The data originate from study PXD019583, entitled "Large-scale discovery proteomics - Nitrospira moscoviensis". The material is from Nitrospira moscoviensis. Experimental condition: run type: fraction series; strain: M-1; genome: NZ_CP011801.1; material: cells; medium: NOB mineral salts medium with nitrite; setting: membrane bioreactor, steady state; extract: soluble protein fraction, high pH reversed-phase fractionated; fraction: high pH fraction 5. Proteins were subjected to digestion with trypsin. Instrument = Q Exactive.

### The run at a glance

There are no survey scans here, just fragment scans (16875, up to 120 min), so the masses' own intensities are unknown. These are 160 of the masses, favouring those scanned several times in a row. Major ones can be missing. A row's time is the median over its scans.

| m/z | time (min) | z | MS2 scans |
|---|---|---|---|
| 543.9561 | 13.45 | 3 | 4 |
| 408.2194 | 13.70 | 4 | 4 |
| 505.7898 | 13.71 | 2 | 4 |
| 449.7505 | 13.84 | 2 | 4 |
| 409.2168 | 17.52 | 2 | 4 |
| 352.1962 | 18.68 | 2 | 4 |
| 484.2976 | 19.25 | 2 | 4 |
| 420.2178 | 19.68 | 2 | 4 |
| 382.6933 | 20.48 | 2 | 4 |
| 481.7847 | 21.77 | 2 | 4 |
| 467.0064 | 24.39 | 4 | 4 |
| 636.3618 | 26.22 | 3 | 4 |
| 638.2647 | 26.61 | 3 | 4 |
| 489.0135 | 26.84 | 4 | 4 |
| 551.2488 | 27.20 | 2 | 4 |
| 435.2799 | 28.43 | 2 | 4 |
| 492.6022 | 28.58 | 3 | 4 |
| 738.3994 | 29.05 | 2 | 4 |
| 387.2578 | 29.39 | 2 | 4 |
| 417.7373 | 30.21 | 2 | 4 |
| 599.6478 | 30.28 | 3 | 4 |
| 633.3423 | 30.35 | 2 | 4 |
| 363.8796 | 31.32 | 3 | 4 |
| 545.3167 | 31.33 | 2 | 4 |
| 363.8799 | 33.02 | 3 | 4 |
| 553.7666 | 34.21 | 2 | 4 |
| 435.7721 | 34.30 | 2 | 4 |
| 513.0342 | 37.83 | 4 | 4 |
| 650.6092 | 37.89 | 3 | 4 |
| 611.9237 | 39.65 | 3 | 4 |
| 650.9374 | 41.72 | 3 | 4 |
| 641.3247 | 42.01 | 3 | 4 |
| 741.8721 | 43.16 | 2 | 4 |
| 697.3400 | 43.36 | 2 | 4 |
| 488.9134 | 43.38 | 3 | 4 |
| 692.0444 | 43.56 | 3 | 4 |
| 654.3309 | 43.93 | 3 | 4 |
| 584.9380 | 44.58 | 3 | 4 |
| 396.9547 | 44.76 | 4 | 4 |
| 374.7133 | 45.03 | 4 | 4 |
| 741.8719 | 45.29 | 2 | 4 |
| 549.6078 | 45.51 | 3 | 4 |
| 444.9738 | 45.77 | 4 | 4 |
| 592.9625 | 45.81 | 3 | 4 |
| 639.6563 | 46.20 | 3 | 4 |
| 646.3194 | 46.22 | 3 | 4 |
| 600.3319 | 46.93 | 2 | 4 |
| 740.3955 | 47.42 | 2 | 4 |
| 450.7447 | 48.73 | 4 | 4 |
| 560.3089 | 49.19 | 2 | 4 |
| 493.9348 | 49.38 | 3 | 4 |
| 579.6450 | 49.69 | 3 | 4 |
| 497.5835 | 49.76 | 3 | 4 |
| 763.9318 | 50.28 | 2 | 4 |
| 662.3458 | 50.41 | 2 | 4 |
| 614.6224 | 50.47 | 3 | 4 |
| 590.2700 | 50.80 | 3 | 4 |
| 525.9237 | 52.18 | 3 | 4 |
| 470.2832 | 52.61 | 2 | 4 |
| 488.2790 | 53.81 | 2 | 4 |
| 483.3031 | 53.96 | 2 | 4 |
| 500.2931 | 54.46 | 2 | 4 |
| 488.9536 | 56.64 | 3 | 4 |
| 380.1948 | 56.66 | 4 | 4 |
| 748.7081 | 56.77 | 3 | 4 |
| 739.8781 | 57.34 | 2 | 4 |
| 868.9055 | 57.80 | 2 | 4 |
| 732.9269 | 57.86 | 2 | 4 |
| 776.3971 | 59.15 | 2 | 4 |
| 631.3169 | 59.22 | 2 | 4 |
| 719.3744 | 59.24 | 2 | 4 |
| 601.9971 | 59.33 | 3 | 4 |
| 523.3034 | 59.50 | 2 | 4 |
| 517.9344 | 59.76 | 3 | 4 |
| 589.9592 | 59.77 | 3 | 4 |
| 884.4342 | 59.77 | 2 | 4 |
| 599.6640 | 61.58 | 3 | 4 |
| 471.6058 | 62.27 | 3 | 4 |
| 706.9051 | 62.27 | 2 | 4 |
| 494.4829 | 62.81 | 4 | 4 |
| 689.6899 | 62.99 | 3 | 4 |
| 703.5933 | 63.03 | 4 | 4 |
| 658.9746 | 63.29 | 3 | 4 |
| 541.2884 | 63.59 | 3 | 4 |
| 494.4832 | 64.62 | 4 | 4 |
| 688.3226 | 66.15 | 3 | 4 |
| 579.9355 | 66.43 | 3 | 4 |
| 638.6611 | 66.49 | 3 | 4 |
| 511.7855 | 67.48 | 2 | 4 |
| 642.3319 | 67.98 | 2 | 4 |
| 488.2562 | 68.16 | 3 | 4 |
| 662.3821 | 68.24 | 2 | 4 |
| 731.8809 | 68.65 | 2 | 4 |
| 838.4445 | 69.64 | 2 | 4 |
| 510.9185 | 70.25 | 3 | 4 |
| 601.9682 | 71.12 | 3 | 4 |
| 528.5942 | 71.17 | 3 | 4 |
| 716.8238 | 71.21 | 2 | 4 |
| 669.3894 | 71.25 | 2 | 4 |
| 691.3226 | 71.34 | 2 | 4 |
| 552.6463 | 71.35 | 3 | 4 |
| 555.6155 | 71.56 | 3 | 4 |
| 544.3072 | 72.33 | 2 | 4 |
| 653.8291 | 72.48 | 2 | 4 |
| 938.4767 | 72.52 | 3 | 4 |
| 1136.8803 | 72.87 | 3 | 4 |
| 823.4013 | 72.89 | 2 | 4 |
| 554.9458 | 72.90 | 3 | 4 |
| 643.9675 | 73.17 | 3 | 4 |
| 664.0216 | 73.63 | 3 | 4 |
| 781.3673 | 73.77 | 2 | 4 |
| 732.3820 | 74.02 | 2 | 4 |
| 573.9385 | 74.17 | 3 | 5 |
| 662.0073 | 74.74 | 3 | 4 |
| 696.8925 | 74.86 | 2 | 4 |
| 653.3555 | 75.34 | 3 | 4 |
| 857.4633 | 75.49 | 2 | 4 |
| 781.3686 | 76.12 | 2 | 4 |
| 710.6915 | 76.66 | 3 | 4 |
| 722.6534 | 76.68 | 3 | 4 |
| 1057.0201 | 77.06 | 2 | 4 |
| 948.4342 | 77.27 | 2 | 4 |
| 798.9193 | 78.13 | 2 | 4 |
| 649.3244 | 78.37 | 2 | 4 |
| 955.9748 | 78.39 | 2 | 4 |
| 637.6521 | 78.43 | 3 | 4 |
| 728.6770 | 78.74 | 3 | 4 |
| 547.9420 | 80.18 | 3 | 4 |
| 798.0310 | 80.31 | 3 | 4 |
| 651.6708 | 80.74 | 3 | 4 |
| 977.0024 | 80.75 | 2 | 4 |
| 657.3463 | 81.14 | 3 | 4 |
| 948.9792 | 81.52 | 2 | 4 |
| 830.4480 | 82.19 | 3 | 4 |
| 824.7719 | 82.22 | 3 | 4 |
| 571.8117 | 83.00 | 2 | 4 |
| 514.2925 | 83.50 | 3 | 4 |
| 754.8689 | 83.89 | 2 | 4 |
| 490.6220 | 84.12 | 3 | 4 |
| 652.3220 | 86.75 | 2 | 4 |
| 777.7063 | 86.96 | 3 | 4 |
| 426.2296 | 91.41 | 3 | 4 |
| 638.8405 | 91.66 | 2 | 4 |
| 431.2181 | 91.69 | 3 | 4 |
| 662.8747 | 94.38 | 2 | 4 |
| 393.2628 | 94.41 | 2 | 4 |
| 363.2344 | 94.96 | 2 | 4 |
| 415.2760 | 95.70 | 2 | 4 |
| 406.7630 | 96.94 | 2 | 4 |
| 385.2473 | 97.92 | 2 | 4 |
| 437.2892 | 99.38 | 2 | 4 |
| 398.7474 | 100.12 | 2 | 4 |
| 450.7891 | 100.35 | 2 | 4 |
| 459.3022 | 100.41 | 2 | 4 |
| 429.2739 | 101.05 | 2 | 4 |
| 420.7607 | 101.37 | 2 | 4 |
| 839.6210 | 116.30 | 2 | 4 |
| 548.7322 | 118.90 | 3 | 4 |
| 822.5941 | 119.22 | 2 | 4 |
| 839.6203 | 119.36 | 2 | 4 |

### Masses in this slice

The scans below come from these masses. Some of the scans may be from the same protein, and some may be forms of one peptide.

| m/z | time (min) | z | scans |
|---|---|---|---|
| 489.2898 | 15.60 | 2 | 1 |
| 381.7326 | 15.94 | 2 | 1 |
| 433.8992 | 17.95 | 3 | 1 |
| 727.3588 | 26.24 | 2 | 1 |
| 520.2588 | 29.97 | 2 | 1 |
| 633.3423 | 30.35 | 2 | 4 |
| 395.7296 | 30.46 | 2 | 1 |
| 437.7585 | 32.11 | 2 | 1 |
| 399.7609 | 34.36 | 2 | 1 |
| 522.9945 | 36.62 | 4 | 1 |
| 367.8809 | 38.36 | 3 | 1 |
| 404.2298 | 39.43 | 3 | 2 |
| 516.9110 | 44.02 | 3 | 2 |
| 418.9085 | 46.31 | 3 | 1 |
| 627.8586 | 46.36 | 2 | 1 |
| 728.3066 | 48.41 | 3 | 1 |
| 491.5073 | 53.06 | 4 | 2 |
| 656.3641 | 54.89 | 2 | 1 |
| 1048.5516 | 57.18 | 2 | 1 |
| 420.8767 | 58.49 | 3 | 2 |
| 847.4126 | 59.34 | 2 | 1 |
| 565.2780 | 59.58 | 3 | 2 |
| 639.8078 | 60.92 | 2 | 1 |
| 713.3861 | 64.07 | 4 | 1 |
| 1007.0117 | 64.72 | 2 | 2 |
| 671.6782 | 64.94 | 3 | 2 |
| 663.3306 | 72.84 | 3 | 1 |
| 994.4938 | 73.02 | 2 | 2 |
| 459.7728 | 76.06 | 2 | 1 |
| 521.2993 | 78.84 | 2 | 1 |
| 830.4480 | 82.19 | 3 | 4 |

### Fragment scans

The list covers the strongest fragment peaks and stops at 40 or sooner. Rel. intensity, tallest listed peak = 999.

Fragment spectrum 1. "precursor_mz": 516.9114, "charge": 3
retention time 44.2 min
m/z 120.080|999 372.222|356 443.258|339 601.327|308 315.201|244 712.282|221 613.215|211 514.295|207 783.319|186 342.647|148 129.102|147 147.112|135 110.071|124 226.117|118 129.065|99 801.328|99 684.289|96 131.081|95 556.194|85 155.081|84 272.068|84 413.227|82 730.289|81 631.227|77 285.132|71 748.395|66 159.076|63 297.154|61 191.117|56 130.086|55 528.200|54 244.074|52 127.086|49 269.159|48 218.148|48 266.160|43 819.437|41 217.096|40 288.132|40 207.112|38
First choice: EC(cam)FHGVAFSAAGPAK, probability 0.99
Annotation: F immonium at 120.08 | y4 at 372.22 | y5 at 443.26 | y7 at 601.33 | y3 at 315.20 | b6-H2O at 712.28 | b5-H2O at 613.22 | y6 at 514.30 | b7-H2O at 783.32 | y1-H2O at 129.10 | y1 at 147.11 | H immonium at 110.07 | internal-AGP at 226.12 | internal-AG at 129.07 | b7 at 801.33 | internal-SA-CO at 131.08 | b4-H2O at 556.19 | internal-GP at 155.08 | b2-H2O at 272.07 | b6 at 730.29 | b5 at 631.23 | internal-FH at 285.13 | y8 at 748.40 | internal-SA at 159.08 | internal-AAGP at 297.15 | y1-NH3 at 130.09 | internal-GP-CO at 127.09 | y2 at 218.15 | y9 at 819.44

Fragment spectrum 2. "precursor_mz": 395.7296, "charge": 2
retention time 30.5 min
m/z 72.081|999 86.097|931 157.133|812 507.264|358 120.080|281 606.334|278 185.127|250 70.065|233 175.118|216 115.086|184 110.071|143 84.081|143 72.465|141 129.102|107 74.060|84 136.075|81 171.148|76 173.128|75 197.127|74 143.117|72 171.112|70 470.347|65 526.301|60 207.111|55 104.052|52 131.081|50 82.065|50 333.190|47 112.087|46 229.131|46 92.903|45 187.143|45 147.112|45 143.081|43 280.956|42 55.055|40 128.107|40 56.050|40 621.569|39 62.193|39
First choice: AIVGGFAR, probability 0.85
Annotation: V immonium at 72.08 | L/I immonium at 86.10 | a2 at 157.13 | y5 at 507.26 | F immonium at 120.08 | y6 at 606.33 | b2 at 185.13 | y1 at 175.12 | R-NH3 immonium at 112.09 | y2-NH3 at 229.13

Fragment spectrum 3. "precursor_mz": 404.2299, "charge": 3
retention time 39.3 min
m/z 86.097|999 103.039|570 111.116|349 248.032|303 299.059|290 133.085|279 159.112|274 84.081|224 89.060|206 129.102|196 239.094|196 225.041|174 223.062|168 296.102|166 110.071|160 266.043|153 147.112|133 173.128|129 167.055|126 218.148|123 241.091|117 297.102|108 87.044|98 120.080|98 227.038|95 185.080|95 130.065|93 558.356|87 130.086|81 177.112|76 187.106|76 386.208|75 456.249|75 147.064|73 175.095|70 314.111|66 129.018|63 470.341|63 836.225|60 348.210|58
First choice: LSVTDHGIGIAK, probability 0.90
Annotation: L/I immonium at 86.10 | K-NH3 immonium at 84.08 | y1-H2O at 129.10 | H immonium at 110.07 | y1 at 147.11 | a2 at 173.13 | y2 at 218.15 | y6 at 558.36 | y1-NH3 at 130.09 | y9 2+ at 456.25 | y7 2+ at 348.21

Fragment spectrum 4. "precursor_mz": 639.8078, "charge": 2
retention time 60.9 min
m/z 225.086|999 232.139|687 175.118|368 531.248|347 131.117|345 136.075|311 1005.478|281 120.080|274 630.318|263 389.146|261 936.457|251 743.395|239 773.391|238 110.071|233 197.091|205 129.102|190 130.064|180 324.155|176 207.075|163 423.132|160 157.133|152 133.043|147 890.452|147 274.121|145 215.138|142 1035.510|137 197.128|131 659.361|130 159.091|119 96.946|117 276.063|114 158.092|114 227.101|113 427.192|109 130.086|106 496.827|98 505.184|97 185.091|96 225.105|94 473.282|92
First choice: LC(cam)DFLVSPDGR, probability 0.99
Annotation: y2 at 232.14 | y1 at 175.12 | y5 at 531.25 | F immonium at 120.08 | y6 at 630.32 | b3 at 389.15 | y7 at 743.40 | internal-C(cam)DF at 423.13 | C(cam) immonium at 133.04 | b2 at 274.12 | y1-NH3 at 158.09 | y4-NH3 at 427.19

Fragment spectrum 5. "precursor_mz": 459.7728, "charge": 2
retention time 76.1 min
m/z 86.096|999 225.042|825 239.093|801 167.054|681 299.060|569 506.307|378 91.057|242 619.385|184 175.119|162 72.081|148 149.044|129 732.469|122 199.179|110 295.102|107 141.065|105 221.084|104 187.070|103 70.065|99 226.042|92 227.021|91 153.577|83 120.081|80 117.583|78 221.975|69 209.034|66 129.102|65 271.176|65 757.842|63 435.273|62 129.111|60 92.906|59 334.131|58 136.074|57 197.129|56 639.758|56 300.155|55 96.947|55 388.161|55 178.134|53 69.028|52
First choice: ADLIAFLR, probability 0.99
Annotation: L/I immonium at 86.10 | y4 at 506.31 | y5 at 619.39 | y1 at 175.12 | y6 at 732.47 | b2 at 187.07 | F immonium at 120.08 | y2-NH3 at 271.18 | y3 at 435.27 | b3 at 300.16

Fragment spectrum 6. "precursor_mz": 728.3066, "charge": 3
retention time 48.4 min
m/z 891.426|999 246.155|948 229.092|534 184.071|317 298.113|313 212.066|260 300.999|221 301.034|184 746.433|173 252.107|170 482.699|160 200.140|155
First choice: NNSVSC(cam)AFC(cam)HNPGTGFADAR isolated at M+1, probability 0.55
Annotation: y9 at 891.43 | y2 at 246.16 | b2 at 229.09 | b3-H2O at 298.11 | b2-NH3 at 212.07 | internal-HN at 252.11

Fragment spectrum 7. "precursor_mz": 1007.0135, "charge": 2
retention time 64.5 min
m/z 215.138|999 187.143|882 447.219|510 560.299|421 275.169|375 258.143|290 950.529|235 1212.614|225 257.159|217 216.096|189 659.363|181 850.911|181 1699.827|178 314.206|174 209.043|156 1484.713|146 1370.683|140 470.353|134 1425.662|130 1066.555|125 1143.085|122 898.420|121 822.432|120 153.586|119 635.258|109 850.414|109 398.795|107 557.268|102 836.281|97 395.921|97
First choice: TIVSQNSAFDKYVLGDQK, probability 0.99
Annotation: b2 at 215.14 | a2 at 187.14 | y4 at 447.22 | y5 at 560.30 | y2 at 275.17 | y2-NH3 at 258.14 | y8 at 950.53 | y10 at 1212.61 | y2-H2O at 257.16 | internal-SQ at 216.10 | y6 at 659.36 | y15 2+ iso1 at 850.91 | y15 at 1699.83 | b3 at 314.21 | y13 at 1484.71 | y12 at 1370.68 | y7 at 822.43 | y15 2+ at 850.41

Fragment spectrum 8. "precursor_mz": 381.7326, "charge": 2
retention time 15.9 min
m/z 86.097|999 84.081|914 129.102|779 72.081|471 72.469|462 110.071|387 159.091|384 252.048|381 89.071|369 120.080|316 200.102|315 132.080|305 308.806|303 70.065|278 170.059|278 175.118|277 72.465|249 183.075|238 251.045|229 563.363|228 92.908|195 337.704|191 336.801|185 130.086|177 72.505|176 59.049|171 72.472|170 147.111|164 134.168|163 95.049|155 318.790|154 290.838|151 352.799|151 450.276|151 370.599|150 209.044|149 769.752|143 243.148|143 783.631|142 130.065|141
First choice: none found

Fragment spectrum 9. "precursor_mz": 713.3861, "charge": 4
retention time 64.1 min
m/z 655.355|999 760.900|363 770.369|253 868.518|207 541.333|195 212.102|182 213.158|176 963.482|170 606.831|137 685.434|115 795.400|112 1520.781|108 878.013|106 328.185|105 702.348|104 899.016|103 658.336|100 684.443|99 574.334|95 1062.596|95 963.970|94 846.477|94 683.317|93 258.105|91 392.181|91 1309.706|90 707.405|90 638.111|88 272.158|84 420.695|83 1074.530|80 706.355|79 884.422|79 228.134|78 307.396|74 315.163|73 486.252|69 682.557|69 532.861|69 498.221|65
First choice: unassigned

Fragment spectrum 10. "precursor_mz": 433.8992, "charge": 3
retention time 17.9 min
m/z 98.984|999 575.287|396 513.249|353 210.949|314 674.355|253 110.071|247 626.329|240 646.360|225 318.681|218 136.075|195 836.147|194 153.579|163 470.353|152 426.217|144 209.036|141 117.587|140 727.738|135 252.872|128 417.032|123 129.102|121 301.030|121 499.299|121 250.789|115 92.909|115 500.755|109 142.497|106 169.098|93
First choice: RPAYSVLSHNR, probability 0.90
Annotation: b5 at 575.29 | y4 at 513.25 | b6 at 674.36 | H immonium at 110.07 | y5 at 626.33 | a6 at 646.36 | Y immonium at 136.08 | y3 at 426.22

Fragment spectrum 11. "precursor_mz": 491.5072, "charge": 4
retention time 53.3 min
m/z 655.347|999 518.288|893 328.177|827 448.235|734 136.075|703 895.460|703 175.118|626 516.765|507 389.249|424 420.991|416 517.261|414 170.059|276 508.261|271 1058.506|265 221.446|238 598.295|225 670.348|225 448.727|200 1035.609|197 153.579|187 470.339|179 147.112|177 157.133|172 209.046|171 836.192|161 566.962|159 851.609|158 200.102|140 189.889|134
First choice: HPQRPSTLDYIHELTR, probability 0.90
Annotation: y5 at 655.35 | y4 at 518.29 | y5 2+ at 328.18 | Y immonium at 136.08 | y1 at 175.12 | b9 2+ at 516.77 | y3 at 389.25 | b10 2+ at 598.30

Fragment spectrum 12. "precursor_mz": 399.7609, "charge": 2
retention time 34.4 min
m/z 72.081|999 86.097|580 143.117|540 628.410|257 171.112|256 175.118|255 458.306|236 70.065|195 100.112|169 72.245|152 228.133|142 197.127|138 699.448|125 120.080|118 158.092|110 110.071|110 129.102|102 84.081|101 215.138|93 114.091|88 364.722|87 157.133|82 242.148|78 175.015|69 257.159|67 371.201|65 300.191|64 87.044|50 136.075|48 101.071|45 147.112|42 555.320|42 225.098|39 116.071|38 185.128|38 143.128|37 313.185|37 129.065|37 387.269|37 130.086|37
First choice: VAGIAIVR, probability 0.99
Annotation: V immonium at 72.08 | L/I immonium at 86.10 | a2 at 143.12 | y6 at 628.41 | b2 at 171.11 | y1 at 175.12 | y4 at 458.31 | b3 at 228.13 | y7 at 699.45 | y1-NH3 at 158.09 | internal-IA-CO at 157.13 | internal-AGI at 242.15 | y2-NH3 at 257.16 | internal-AG-CO at 101.07 | internal-IA at 185.13 | internal-AGIA at 313.19 | internal-AG at 129.07 | y3 at 387.27

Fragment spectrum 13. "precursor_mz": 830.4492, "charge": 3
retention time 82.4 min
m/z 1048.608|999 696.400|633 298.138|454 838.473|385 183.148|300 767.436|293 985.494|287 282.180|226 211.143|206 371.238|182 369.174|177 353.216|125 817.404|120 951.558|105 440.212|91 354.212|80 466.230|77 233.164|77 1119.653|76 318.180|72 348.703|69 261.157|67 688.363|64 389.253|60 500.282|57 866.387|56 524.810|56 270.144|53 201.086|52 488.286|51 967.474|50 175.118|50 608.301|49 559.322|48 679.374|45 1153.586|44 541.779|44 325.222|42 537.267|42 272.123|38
First choice: none found

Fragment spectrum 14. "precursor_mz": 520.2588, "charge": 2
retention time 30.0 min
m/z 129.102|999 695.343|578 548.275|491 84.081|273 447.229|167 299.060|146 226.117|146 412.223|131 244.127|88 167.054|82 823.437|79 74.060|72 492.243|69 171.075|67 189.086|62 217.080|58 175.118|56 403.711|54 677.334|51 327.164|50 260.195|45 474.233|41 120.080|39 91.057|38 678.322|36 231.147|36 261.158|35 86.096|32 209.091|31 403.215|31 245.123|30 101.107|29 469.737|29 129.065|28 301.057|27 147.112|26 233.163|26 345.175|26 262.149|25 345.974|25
First choice: TDKFTGQSR, probability 0.99
Annotation: y6 at 695.34 | y5 at 548.28 | K-NH3 immonium at 84.08 | y4 at 447.23 | y7 2+ at 412.22 | internal-DK at 244.13 | y7 at 823.44 | a1 at 74.06 | b4 at 492.24 | a2 at 189.09 | b2 at 217.08 | y1 at 175.12 | y7-NH3 2+ at 403.71 | y6-H2O at 677.33 | b3-H2O at 327.16 | b4-H2O at 474.23 | F immonium at 120.08 | y6-NH3 at 678.32 | y7-H2O 2+ at 403.22 | y2-NH3 at 245.12 | K immonium at 101.11 | y8 2+ at 469.74 | b3 at 345.18 | y2 at 262.15

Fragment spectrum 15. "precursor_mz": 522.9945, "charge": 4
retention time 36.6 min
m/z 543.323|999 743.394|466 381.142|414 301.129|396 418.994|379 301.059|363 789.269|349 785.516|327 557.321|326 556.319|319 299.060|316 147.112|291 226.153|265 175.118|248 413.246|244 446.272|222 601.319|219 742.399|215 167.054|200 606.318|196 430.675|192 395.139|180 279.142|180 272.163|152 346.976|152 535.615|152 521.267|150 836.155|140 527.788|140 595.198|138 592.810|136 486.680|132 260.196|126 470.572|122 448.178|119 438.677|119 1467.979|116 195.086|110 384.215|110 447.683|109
First choice: C(pyrocam)EGHQGHVFNDGPKPTGLR, probability 0.65
Annotation: y5 at 543.32 | b7 at 789.27 | y1 at 175.12 | y8 2+ at 413.25 | y4 at 446.27 | y11 2+ at 601.32 | y17 3+ at 606.32 | b7 2+ at 395.14 | y5 2+ at 272.16 | y10 2+ at 527.79 | b5 at 595.20 | y11-NH3 2+ at 592.81

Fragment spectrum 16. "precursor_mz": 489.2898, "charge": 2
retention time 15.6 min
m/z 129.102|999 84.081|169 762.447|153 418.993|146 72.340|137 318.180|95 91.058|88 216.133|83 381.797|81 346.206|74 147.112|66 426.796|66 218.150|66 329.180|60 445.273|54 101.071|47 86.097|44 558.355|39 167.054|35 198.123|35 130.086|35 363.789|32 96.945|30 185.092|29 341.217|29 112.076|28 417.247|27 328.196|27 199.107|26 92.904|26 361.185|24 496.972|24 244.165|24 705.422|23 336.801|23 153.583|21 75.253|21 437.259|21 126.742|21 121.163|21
First choice: SKGFLVQAK, probability 0.99
Annotation: y1-H2O at 129.10 | K-NH3 immonium at 84.08 | y7 at 762.45 | internal-GFL at 318.18 | b2 at 216.13 | y3 at 346.21 | y1 at 147.11 | y2 at 218.15 | y3-NH3 at 329.18 | y4 at 445.27 | Q immonium at 101.07 | L/I immonium at 86.10 | y5 at 558.36 | b2-H2O at 198.12 | y1-NH3 at 130.09 | internal-LVQ at 341.22 | internal-GFLV at 417.25 | y3-H2O at 328.20 | b2-NH3 at 199.11 | y6 at 705.42 | y8-NH3 2+ at 437.26

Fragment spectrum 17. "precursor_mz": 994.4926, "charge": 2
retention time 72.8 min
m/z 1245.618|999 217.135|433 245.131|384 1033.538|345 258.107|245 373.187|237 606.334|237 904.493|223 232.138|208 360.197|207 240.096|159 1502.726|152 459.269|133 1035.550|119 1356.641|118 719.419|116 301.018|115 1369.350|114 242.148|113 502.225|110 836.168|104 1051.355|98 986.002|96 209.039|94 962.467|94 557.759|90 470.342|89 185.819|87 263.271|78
First choice: MLIGAEQPDEGQIFVQGR, probability 0.99
Annotation: y11 at 1245.62 | a2 at 217.14 | b2 at 245.13 | y9 at 1033.54 | internal-EQ at 258.11 | y5 at 606.33 | y8 at 904.49 | y2 at 232.14 | y3 at 360.20 | internal-EQ-H2O at 240.10 | y13 at 1502.73 | y4 at 459.27 | y12-NH3 at 1356.64 | y6 at 719.42 | internal-QI at 242.15

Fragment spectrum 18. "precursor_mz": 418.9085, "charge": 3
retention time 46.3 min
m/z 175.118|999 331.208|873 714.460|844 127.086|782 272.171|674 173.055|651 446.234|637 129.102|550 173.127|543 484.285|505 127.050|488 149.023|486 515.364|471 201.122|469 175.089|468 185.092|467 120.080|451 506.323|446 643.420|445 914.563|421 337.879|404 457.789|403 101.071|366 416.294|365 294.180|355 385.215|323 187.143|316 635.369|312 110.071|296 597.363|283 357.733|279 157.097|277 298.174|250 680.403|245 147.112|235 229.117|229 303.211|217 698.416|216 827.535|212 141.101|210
First choice: GDAPSLAQVLKR, probability 0.99
Annotation: y1 at 175.12 | y6 at 714.46 | b2 at 173.06 | y4 at 515.36 | y9 2+ at 506.32 | y5 at 643.42 | y8 at 914.56 | y9 3+ at 337.88 | y8 2+ at 457.79 | Q immonium at 101.07 | y3 at 416.29 | y6 2+ at 357.73 | internal-PSL at 298.17 | y2 at 303.21 | y7 at 827.54
Likely co-fragmented peptide: LRDVITIDGVR, 3+, precursor 419.58. Ions: y3 at 331.21 | b3 at 385.22 | y4 at 446.23 | b4 at 484.29 | b6 at 698.42

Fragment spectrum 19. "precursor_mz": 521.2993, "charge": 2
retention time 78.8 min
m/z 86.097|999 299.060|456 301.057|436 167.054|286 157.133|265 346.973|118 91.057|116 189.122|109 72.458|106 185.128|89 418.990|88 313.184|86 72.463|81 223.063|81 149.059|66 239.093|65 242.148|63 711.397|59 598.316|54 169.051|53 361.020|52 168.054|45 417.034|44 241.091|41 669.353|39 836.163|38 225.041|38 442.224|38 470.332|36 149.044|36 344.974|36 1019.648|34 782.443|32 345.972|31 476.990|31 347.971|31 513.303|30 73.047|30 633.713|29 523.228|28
First choice: AIGAVEGLAALG, probability 0.99
Annotation: L/I immonium at 86.10 | a2 at 157.13 | y2 at 189.12 | b2 at 185.13 | b4 at 313.18 | b3 at 242.15 | b8 at 711.40 | b7 at 598.32 | b9 at 782.44

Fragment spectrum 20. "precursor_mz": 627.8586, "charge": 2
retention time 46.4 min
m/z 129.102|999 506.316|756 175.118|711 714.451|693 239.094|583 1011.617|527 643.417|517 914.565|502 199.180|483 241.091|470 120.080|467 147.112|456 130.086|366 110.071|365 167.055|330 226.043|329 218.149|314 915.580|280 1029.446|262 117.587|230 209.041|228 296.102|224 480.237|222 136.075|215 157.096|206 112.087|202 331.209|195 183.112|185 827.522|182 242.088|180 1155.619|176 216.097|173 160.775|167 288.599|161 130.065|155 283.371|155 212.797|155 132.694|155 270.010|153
Same neutral mass as scan 18, at another charge and at about the same time. The peaks in common include scan 18's y1, y5, y6, y8 and y9 2+.
First choice: GDAPSLAQVLKR, probability 0.90
Annotation: y9 2+ at 506.32 | y1 at 175.12 | y6 at 714.45 | y9 at 1011.62 | y5 at 643.42 | y8 at 914.57 | R-NH3 immonium at 112.09 | a3 at 216.10

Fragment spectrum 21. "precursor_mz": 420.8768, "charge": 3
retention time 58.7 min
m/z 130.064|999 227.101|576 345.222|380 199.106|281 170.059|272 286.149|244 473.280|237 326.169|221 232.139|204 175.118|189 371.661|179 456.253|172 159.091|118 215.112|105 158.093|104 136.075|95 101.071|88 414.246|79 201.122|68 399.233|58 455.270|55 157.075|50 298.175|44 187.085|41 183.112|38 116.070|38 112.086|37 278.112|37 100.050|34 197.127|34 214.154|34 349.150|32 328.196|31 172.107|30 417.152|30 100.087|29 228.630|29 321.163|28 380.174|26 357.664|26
First choice: QLVDGGFGDPQK, probability 0.50
Annotation: b4 at 456.25 | a1 at 101.07 | a2 at 214.15

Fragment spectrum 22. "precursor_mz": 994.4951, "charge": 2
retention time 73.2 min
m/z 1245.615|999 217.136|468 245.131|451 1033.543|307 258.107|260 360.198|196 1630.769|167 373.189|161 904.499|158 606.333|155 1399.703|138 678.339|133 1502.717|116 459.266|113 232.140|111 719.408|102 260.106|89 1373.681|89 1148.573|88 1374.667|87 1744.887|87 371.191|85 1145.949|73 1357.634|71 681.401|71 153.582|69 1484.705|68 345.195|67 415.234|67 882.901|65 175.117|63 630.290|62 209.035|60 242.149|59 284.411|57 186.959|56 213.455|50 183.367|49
Same precursor as scan 17 and at about the same time. Recurring here: that scan's y3, y4, y5, y6, y8, y9, y11 and y13.
First choice: MLIGAEQPDEGQIFVQGR, probability 0.99
Annotation: y11 at 1245.62 | a2 at 217.14 | b2 at 245.13 | y9 at 1033.54 | internal-EQ at 258.11 | y3 at 360.20 | y15 at 1630.77 | y8 at 904.50 | y5 at 606.33 | y12-H2O 2+ at 678.34 | y13 at 1502.72 | y4 at 459.27 | y2 at 232.14 | y6 at 719.41 | y12 at 1373.68 | y10 at 1148.57 | internal-IGAE at 371.19 | y13-H2O at 1484.71 | b4 at 415.23 | y1 at 175.12 | internal-QI at 242.15

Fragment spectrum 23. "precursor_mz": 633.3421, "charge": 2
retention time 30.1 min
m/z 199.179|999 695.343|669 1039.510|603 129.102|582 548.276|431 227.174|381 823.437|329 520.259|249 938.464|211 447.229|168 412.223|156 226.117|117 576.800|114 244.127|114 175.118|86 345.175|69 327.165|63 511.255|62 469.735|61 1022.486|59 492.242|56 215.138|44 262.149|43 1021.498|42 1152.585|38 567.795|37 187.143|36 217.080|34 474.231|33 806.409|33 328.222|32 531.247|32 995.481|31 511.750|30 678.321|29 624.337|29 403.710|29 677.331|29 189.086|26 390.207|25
Compared with scan 14, the neutral mass is about 226.17 Da heavier. Recurring here: scan 14's y1, y2, y4, y5, y6, y7, y7 2+ and y8 2+.
First choice: IITDKFTGQSR, probability 0.99
Annotation: a2 at 199.18 | y6 at 695.34 | y9 at 1039.51 | y5 at 548.28 | b2 at 227.17 | y7 at 823.44 | y9 2+ at 520.26 | y8 at 938.46 | y4 at 447.23 | y7 2+ at 412.22 | y10 2+ at 576.80 | internal-DK at 244.13 | y1 at 175.12 | internal-TDK at 345.18 | internal-TDK-H2O at 327.17 | y9-H2O 2+ at 511.26 | y8 2+ at 469.74 | y9-NH3 at 1022.49 | internal-TDKF at 492.24 | internal-IT at 215.14 | y2 at 262.15 | y9-H2O at 1021.50 | y10 at 1152.59 | y10-H2O 2+ at 567.80 | internal-IT-CO at 187.14 | internal-TD at 217.08 | y7-NH3 at 806.41 | b3 at 328.22 | y5-NH3 at 531.25 | y9-NH3 2+ at 511.75 | y6-NH3 at 678.32 | p-H2O 2+ at 624.34 | y7-NH3 2+ at 403.71 | y6-H2O at 677.33 | internal-TD-CO at 189.09 | y3 at 390.21

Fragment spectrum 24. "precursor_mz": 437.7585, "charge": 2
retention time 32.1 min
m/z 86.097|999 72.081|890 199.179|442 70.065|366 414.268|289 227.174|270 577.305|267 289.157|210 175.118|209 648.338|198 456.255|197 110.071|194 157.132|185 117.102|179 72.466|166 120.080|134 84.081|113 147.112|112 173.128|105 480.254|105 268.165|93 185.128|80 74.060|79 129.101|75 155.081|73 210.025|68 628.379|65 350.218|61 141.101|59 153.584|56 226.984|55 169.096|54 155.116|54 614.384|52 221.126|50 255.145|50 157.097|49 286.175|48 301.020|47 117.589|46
First choice: LLAPAAYR, probability 0.98
Annotation: L/I immonium at 86.10 | a2 at 199.18 | P immonium at 70.07 | b2 at 227.17 | y5 at 577.31 | y5 2+ at 289.16 | y1 at 175.12 | y6 at 648.34 | internal-LA-CO at 157.13 | y4 at 480.25 | internal-LA at 185.13 | internal-AP-CO at 141.10 | internal-AP at 169.10

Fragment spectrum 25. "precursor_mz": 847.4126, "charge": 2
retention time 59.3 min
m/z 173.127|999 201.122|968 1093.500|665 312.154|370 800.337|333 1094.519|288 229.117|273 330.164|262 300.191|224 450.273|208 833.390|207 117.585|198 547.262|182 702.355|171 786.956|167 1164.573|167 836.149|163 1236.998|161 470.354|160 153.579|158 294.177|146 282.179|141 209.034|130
First choice: SIVETAPYMHDGVFK, probability 0.99
Annotation: a2 at 173.13 | b2 at 201.12 | y9 at 1093.50 | internal-VET-H2O at 312.15 | internal-VE at 229.12 | internal-VET at 330.16 | b3 at 300.19 | y4 at 450.27 | y7 at 833.39 | y9 2+ at 547.26 | y6 at 702.36 | y10 at 1164.57 | y2 at 294.18 | b3-H2O at 282.18

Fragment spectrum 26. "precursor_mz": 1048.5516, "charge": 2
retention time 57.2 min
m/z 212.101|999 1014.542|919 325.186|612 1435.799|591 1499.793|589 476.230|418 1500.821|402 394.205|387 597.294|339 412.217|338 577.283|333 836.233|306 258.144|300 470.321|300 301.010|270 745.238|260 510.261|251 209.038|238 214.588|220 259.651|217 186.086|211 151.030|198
First choice: ANPNLSPLM(ox)KPLNLTAEEK, probability 0.90
Annotation: y9 at 1014.54 | internal-PNL at 325.19 | y13-CH4SO at 1435.80 | y13 at 1499.79 | y4 at 476.23 | b6 at 597.29 | internal-PNLS at 412.22 | y5 at 577.28 | y2-H2O at 258.14 | b5 at 510.26 | b2 at 186.09

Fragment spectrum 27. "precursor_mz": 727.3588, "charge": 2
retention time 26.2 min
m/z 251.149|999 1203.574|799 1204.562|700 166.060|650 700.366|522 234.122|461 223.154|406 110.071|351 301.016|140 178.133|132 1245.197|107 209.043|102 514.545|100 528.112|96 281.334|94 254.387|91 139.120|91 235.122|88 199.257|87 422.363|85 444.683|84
First choice: HITMAHGSGGKAMR, probability 0.60
Annotation: b2 at 251.15 | y12 at 1203.57 | a2 at 223.15 | H immonium at 110.07

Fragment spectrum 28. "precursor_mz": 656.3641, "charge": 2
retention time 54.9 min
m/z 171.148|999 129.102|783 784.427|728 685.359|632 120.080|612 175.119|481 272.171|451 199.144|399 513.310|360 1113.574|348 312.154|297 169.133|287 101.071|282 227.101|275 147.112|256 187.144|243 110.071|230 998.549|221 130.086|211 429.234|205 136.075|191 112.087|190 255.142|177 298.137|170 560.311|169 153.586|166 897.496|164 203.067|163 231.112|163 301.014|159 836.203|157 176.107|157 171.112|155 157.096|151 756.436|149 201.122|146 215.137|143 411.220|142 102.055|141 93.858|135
First choice: VVDTLVGDQLPR, probability 0.99
Annotation: a2 at 171.15 | internal-VG-CO at 129.10 | y7 at 784.43 | y6 at 685.36 | y1 at 175.12 | y2 at 272.17 | b2 at 199.14 | y4 at 513.31 | y10 at 1113.57 | Q immonium at 101.07 | internal-TL-CO at 187.14 | y9 at 998.55 | internal-VDTL at 429.23 | R-NH3 immonium at 112.09 | y2-NH3 at 255.14 | y8 at 897.50 | internal-VG at 157.10 | internal-TL at 215.14

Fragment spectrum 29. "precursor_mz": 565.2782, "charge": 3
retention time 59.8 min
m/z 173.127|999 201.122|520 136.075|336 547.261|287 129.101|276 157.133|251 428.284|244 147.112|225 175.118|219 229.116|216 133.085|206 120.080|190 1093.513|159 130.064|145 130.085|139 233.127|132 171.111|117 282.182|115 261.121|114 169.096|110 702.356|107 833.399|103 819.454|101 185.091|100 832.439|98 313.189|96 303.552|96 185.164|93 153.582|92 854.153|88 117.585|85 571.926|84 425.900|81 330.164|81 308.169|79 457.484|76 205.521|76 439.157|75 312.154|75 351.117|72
The same neutral mass as scan 25, in a different charge state and at about the same time. Shared peaks include scan 25's b2, y6, y7, y9 and y9 2+.
First choice: SIVETAPYMHDGVFK, probability 0.90
Annotation: a2 at 173.13 | b2 at 201.12 | Y immonium at 136.08 | y9 2+ at 547.26 | y1-H2O at 129.10 | y1 at 147.11 | internal-VE at 229.12 | F immonium at 120.08 | y9 at 1093.51 | y1-NH3 at 130.09 | internal-PY-CO at 233.13 | b3-H2O at 282.18 | internal-PY at 261.12 | internal-AP at 169.10 | y6 at 702.36 | y7 at 833.40 | internal-VET at 330.16 | internal-VET-H2O at 312.15

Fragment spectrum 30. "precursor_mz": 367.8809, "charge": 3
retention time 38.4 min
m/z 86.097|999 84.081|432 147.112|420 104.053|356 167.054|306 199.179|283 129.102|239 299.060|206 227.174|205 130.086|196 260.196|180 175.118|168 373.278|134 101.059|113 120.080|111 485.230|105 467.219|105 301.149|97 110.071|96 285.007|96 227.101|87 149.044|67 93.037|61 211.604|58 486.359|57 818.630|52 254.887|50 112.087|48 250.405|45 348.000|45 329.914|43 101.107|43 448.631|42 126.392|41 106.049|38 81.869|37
First choice: KDGPSMLLIK, probability 0.99
Annotation: L/I immonium at 86.10 | K-NH3 immonium at 84.08 | y1 at 147.11 | M immonium at 104.05 | internal-LL-CO at 199.18 | y1-H2O at 129.10 | internal-LL at 227.17 | y1-NH3 at 130.09 | y2 at 260.20 | y3 at 373.28 | b5 at 485.23 | b5-H2O at 467.22 | b3 at 301.15 | b2-NH3 at 227.10 | y4 at 486.36 | a1 at 101.11

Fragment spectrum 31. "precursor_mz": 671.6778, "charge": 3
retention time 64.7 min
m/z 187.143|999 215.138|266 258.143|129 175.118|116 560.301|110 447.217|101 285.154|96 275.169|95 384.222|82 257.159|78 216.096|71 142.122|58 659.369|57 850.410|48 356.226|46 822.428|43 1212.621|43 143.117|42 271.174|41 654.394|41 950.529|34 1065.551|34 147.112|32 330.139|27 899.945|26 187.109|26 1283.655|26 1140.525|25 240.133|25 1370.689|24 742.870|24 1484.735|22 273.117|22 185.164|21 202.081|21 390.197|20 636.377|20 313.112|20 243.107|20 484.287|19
Same neutral mass as scan 7, at another charge and at about the same time. Recurring here: scan 7's y5, y6, y7, y8, y10, y12, y13 and y15 2+.
First choice: TIVSQNSAFDKYVLGDQK, probability 0.99
Annotation: a2 at 187.14 | b2 at 215.14 | y2-NH3 at 258.14 | y5 at 560.30 | y4 at 447.22 | y2 at 275.17 | y2-H2O at 257.16 | internal-SQ at 216.10 | y6 at 659.37 | y15 2+ at 850.41 | y7 at 822.43 | y10 at 1212.62 | y8 at 950.53 | y9 at 1065.55 | y1 at 147.11 | internal-SQN at 330.14 | y16 2+ at 899.95 | internal-VS at 187.11 | y11 at 1283.66 | y12 at 1370.69 | y13 2+ at 742.87 | y13 at 1484.74 | internal-NSA at 273.12 | internal-NS at 202.08 | y3 at 390.20 | internal-QN at 243.11

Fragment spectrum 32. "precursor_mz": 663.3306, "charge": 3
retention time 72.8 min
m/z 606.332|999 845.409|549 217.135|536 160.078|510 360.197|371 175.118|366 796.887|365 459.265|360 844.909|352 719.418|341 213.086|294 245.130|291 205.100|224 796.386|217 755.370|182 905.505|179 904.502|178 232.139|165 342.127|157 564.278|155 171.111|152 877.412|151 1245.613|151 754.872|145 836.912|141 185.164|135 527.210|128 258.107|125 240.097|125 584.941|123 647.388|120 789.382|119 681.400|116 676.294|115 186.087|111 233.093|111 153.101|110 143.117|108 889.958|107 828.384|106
The same neutral mass as scan 17, at another charge and at about the same time. Recurring here: scan 17's b2, y2, y3, y4, y5, y6, y8 and y11.
First choice: MLIGAEQPDEGQIFVQGR, probability 0.99
Annotation: y5 at 606.33 | a2 at 217.14 | y3 at 360.20 | y1 at 175.12 | y4 at 459.27 | y6 at 719.42 | internal-PD at 213.09 | b2 at 245.13 | y8 iso1 at 905.51 | y8 at 904.50 | y2 at 232.14 | internal-PDE at 342.13 | internal-IG at 171.11 | y11 at 1245.61 | internal-EQ at 258.11 | internal-EQ-H2O at 240.10 | internal-GQ at 186.09 | internal-IG-CO at 143.12

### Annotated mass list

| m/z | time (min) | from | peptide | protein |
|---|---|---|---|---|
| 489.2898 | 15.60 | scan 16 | SKGFLVQAK | IPT/TIG domain-containing protein (A0A0K2G998) |
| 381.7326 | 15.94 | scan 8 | no label | - |
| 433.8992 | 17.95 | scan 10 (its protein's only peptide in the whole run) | RPAYSVLSHNR | rfbD (rests on one peptide) |
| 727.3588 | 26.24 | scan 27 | HITMAHGSGGKAMR (uncertain) | hypE, if the peptide is right |
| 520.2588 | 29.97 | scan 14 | TDKFTGQSR | rbpA |
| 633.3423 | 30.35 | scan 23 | IITDKFTGQSR | rbpA |
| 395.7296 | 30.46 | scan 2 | AIVGGFAR | accA |
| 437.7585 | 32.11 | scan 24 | LLAPAAYR | msrB |
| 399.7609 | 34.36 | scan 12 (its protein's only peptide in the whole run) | VAGIAIVR | Putative N-acetyltransferase (A0A0K2G7M0) (rests on one peptide) |
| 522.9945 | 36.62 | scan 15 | C(pyrocam)EGHQGHVFNDGPKPTGLR (uncertain) | msrB, if the peptide is right |
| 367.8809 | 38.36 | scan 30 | KDGPSMLLIK | comE |
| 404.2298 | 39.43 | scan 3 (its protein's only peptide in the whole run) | LSVTDHGIGIAK | cztS (rests on one peptide) |
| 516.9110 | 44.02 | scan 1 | EC(cam)FHGVAFSAAGPAK | IPT/TIG domain-containing protein (A0A0K2G998) |
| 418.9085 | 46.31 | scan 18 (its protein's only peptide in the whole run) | GDAPSLAQVLKR | ddlB (rests on one peptide) |
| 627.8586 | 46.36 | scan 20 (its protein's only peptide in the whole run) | GDAPSLAQVLKR | ddlB (rests on one peptide) |
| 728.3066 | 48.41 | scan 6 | NNSVSC(cam)AFC(cam)HNPGTGFADAR isolated at M+1 (uncertain) | ccA1, if the peptide is right |
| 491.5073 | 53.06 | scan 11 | HPQRPSTLDYIHELTR | accA |
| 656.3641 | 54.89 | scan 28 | VVDTLVGDQLPR | hypE |
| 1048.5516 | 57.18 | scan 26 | ANPNLSPLM(ox)KPLNLTAEEK | ccA1 |
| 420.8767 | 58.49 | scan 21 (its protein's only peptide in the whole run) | QLVDGGFGDPQK (only a guess) | Uncharacterized protein (A0A0K2GCH5), if the peptide is right (rests on one peptide) |
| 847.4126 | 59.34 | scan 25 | SIVETAPYMHDGVFK | ccA1 |
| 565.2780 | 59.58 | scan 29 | SIVETAPYMHDGVFK | ccA1 |
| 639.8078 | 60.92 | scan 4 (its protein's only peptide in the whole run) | LC(cam)DFLVSPDGR | HPr kinase (A0A0K2GD44) (rests on one peptide) |
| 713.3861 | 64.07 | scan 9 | no label | - |
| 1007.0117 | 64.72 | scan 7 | TIVSQNSAFDKYVLGDQK | ccA1 |
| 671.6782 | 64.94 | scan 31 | TIVSQNSAFDKYVLGDQK | ccA1 |
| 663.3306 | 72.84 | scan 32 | MLIGAEQPDEGQIFVQGR | ftsE |
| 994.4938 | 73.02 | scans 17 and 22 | MLIGAEQPDEGQIFVQGR | ftsE |
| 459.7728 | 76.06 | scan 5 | ADLIAFLR | ccA1 |
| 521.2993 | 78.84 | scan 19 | AIGAVEGLAALG | accA |
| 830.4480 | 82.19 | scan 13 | no label | - |

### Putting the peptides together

- Scans 1 and 16: 2 peptides of IPT/TIG domain-containing protein (NITMOv2_1097, A0A0K2G998). These scans cover residues 99-113 and 149-157 of its 157 residues.
- Scans 2, 11 and 19: 3 peptides of Acetyl-coenzyme A carboxylase carboxyl transferase subunit alpha (accA, A0A0K2GBY5). These scans cover residues 64-79, 95-102 and 310-321 of its 321 residues.
- Scans 5, 7, 25, 26, 29 and 31: 4 peptides of Methylamine utilization protein MauG (ccA1, A0A0K2G8U7). These scans cover residues 173-190, 260-274 and 289-315 of its 331 residues. Scan 6 may belong here too.
- Scans 14 and 23: 2 peptides of Putative RNA-binding protein RbpA (rbpA, A0A0K2GGK5). These scans cover residues 34-44 of its 99 residues.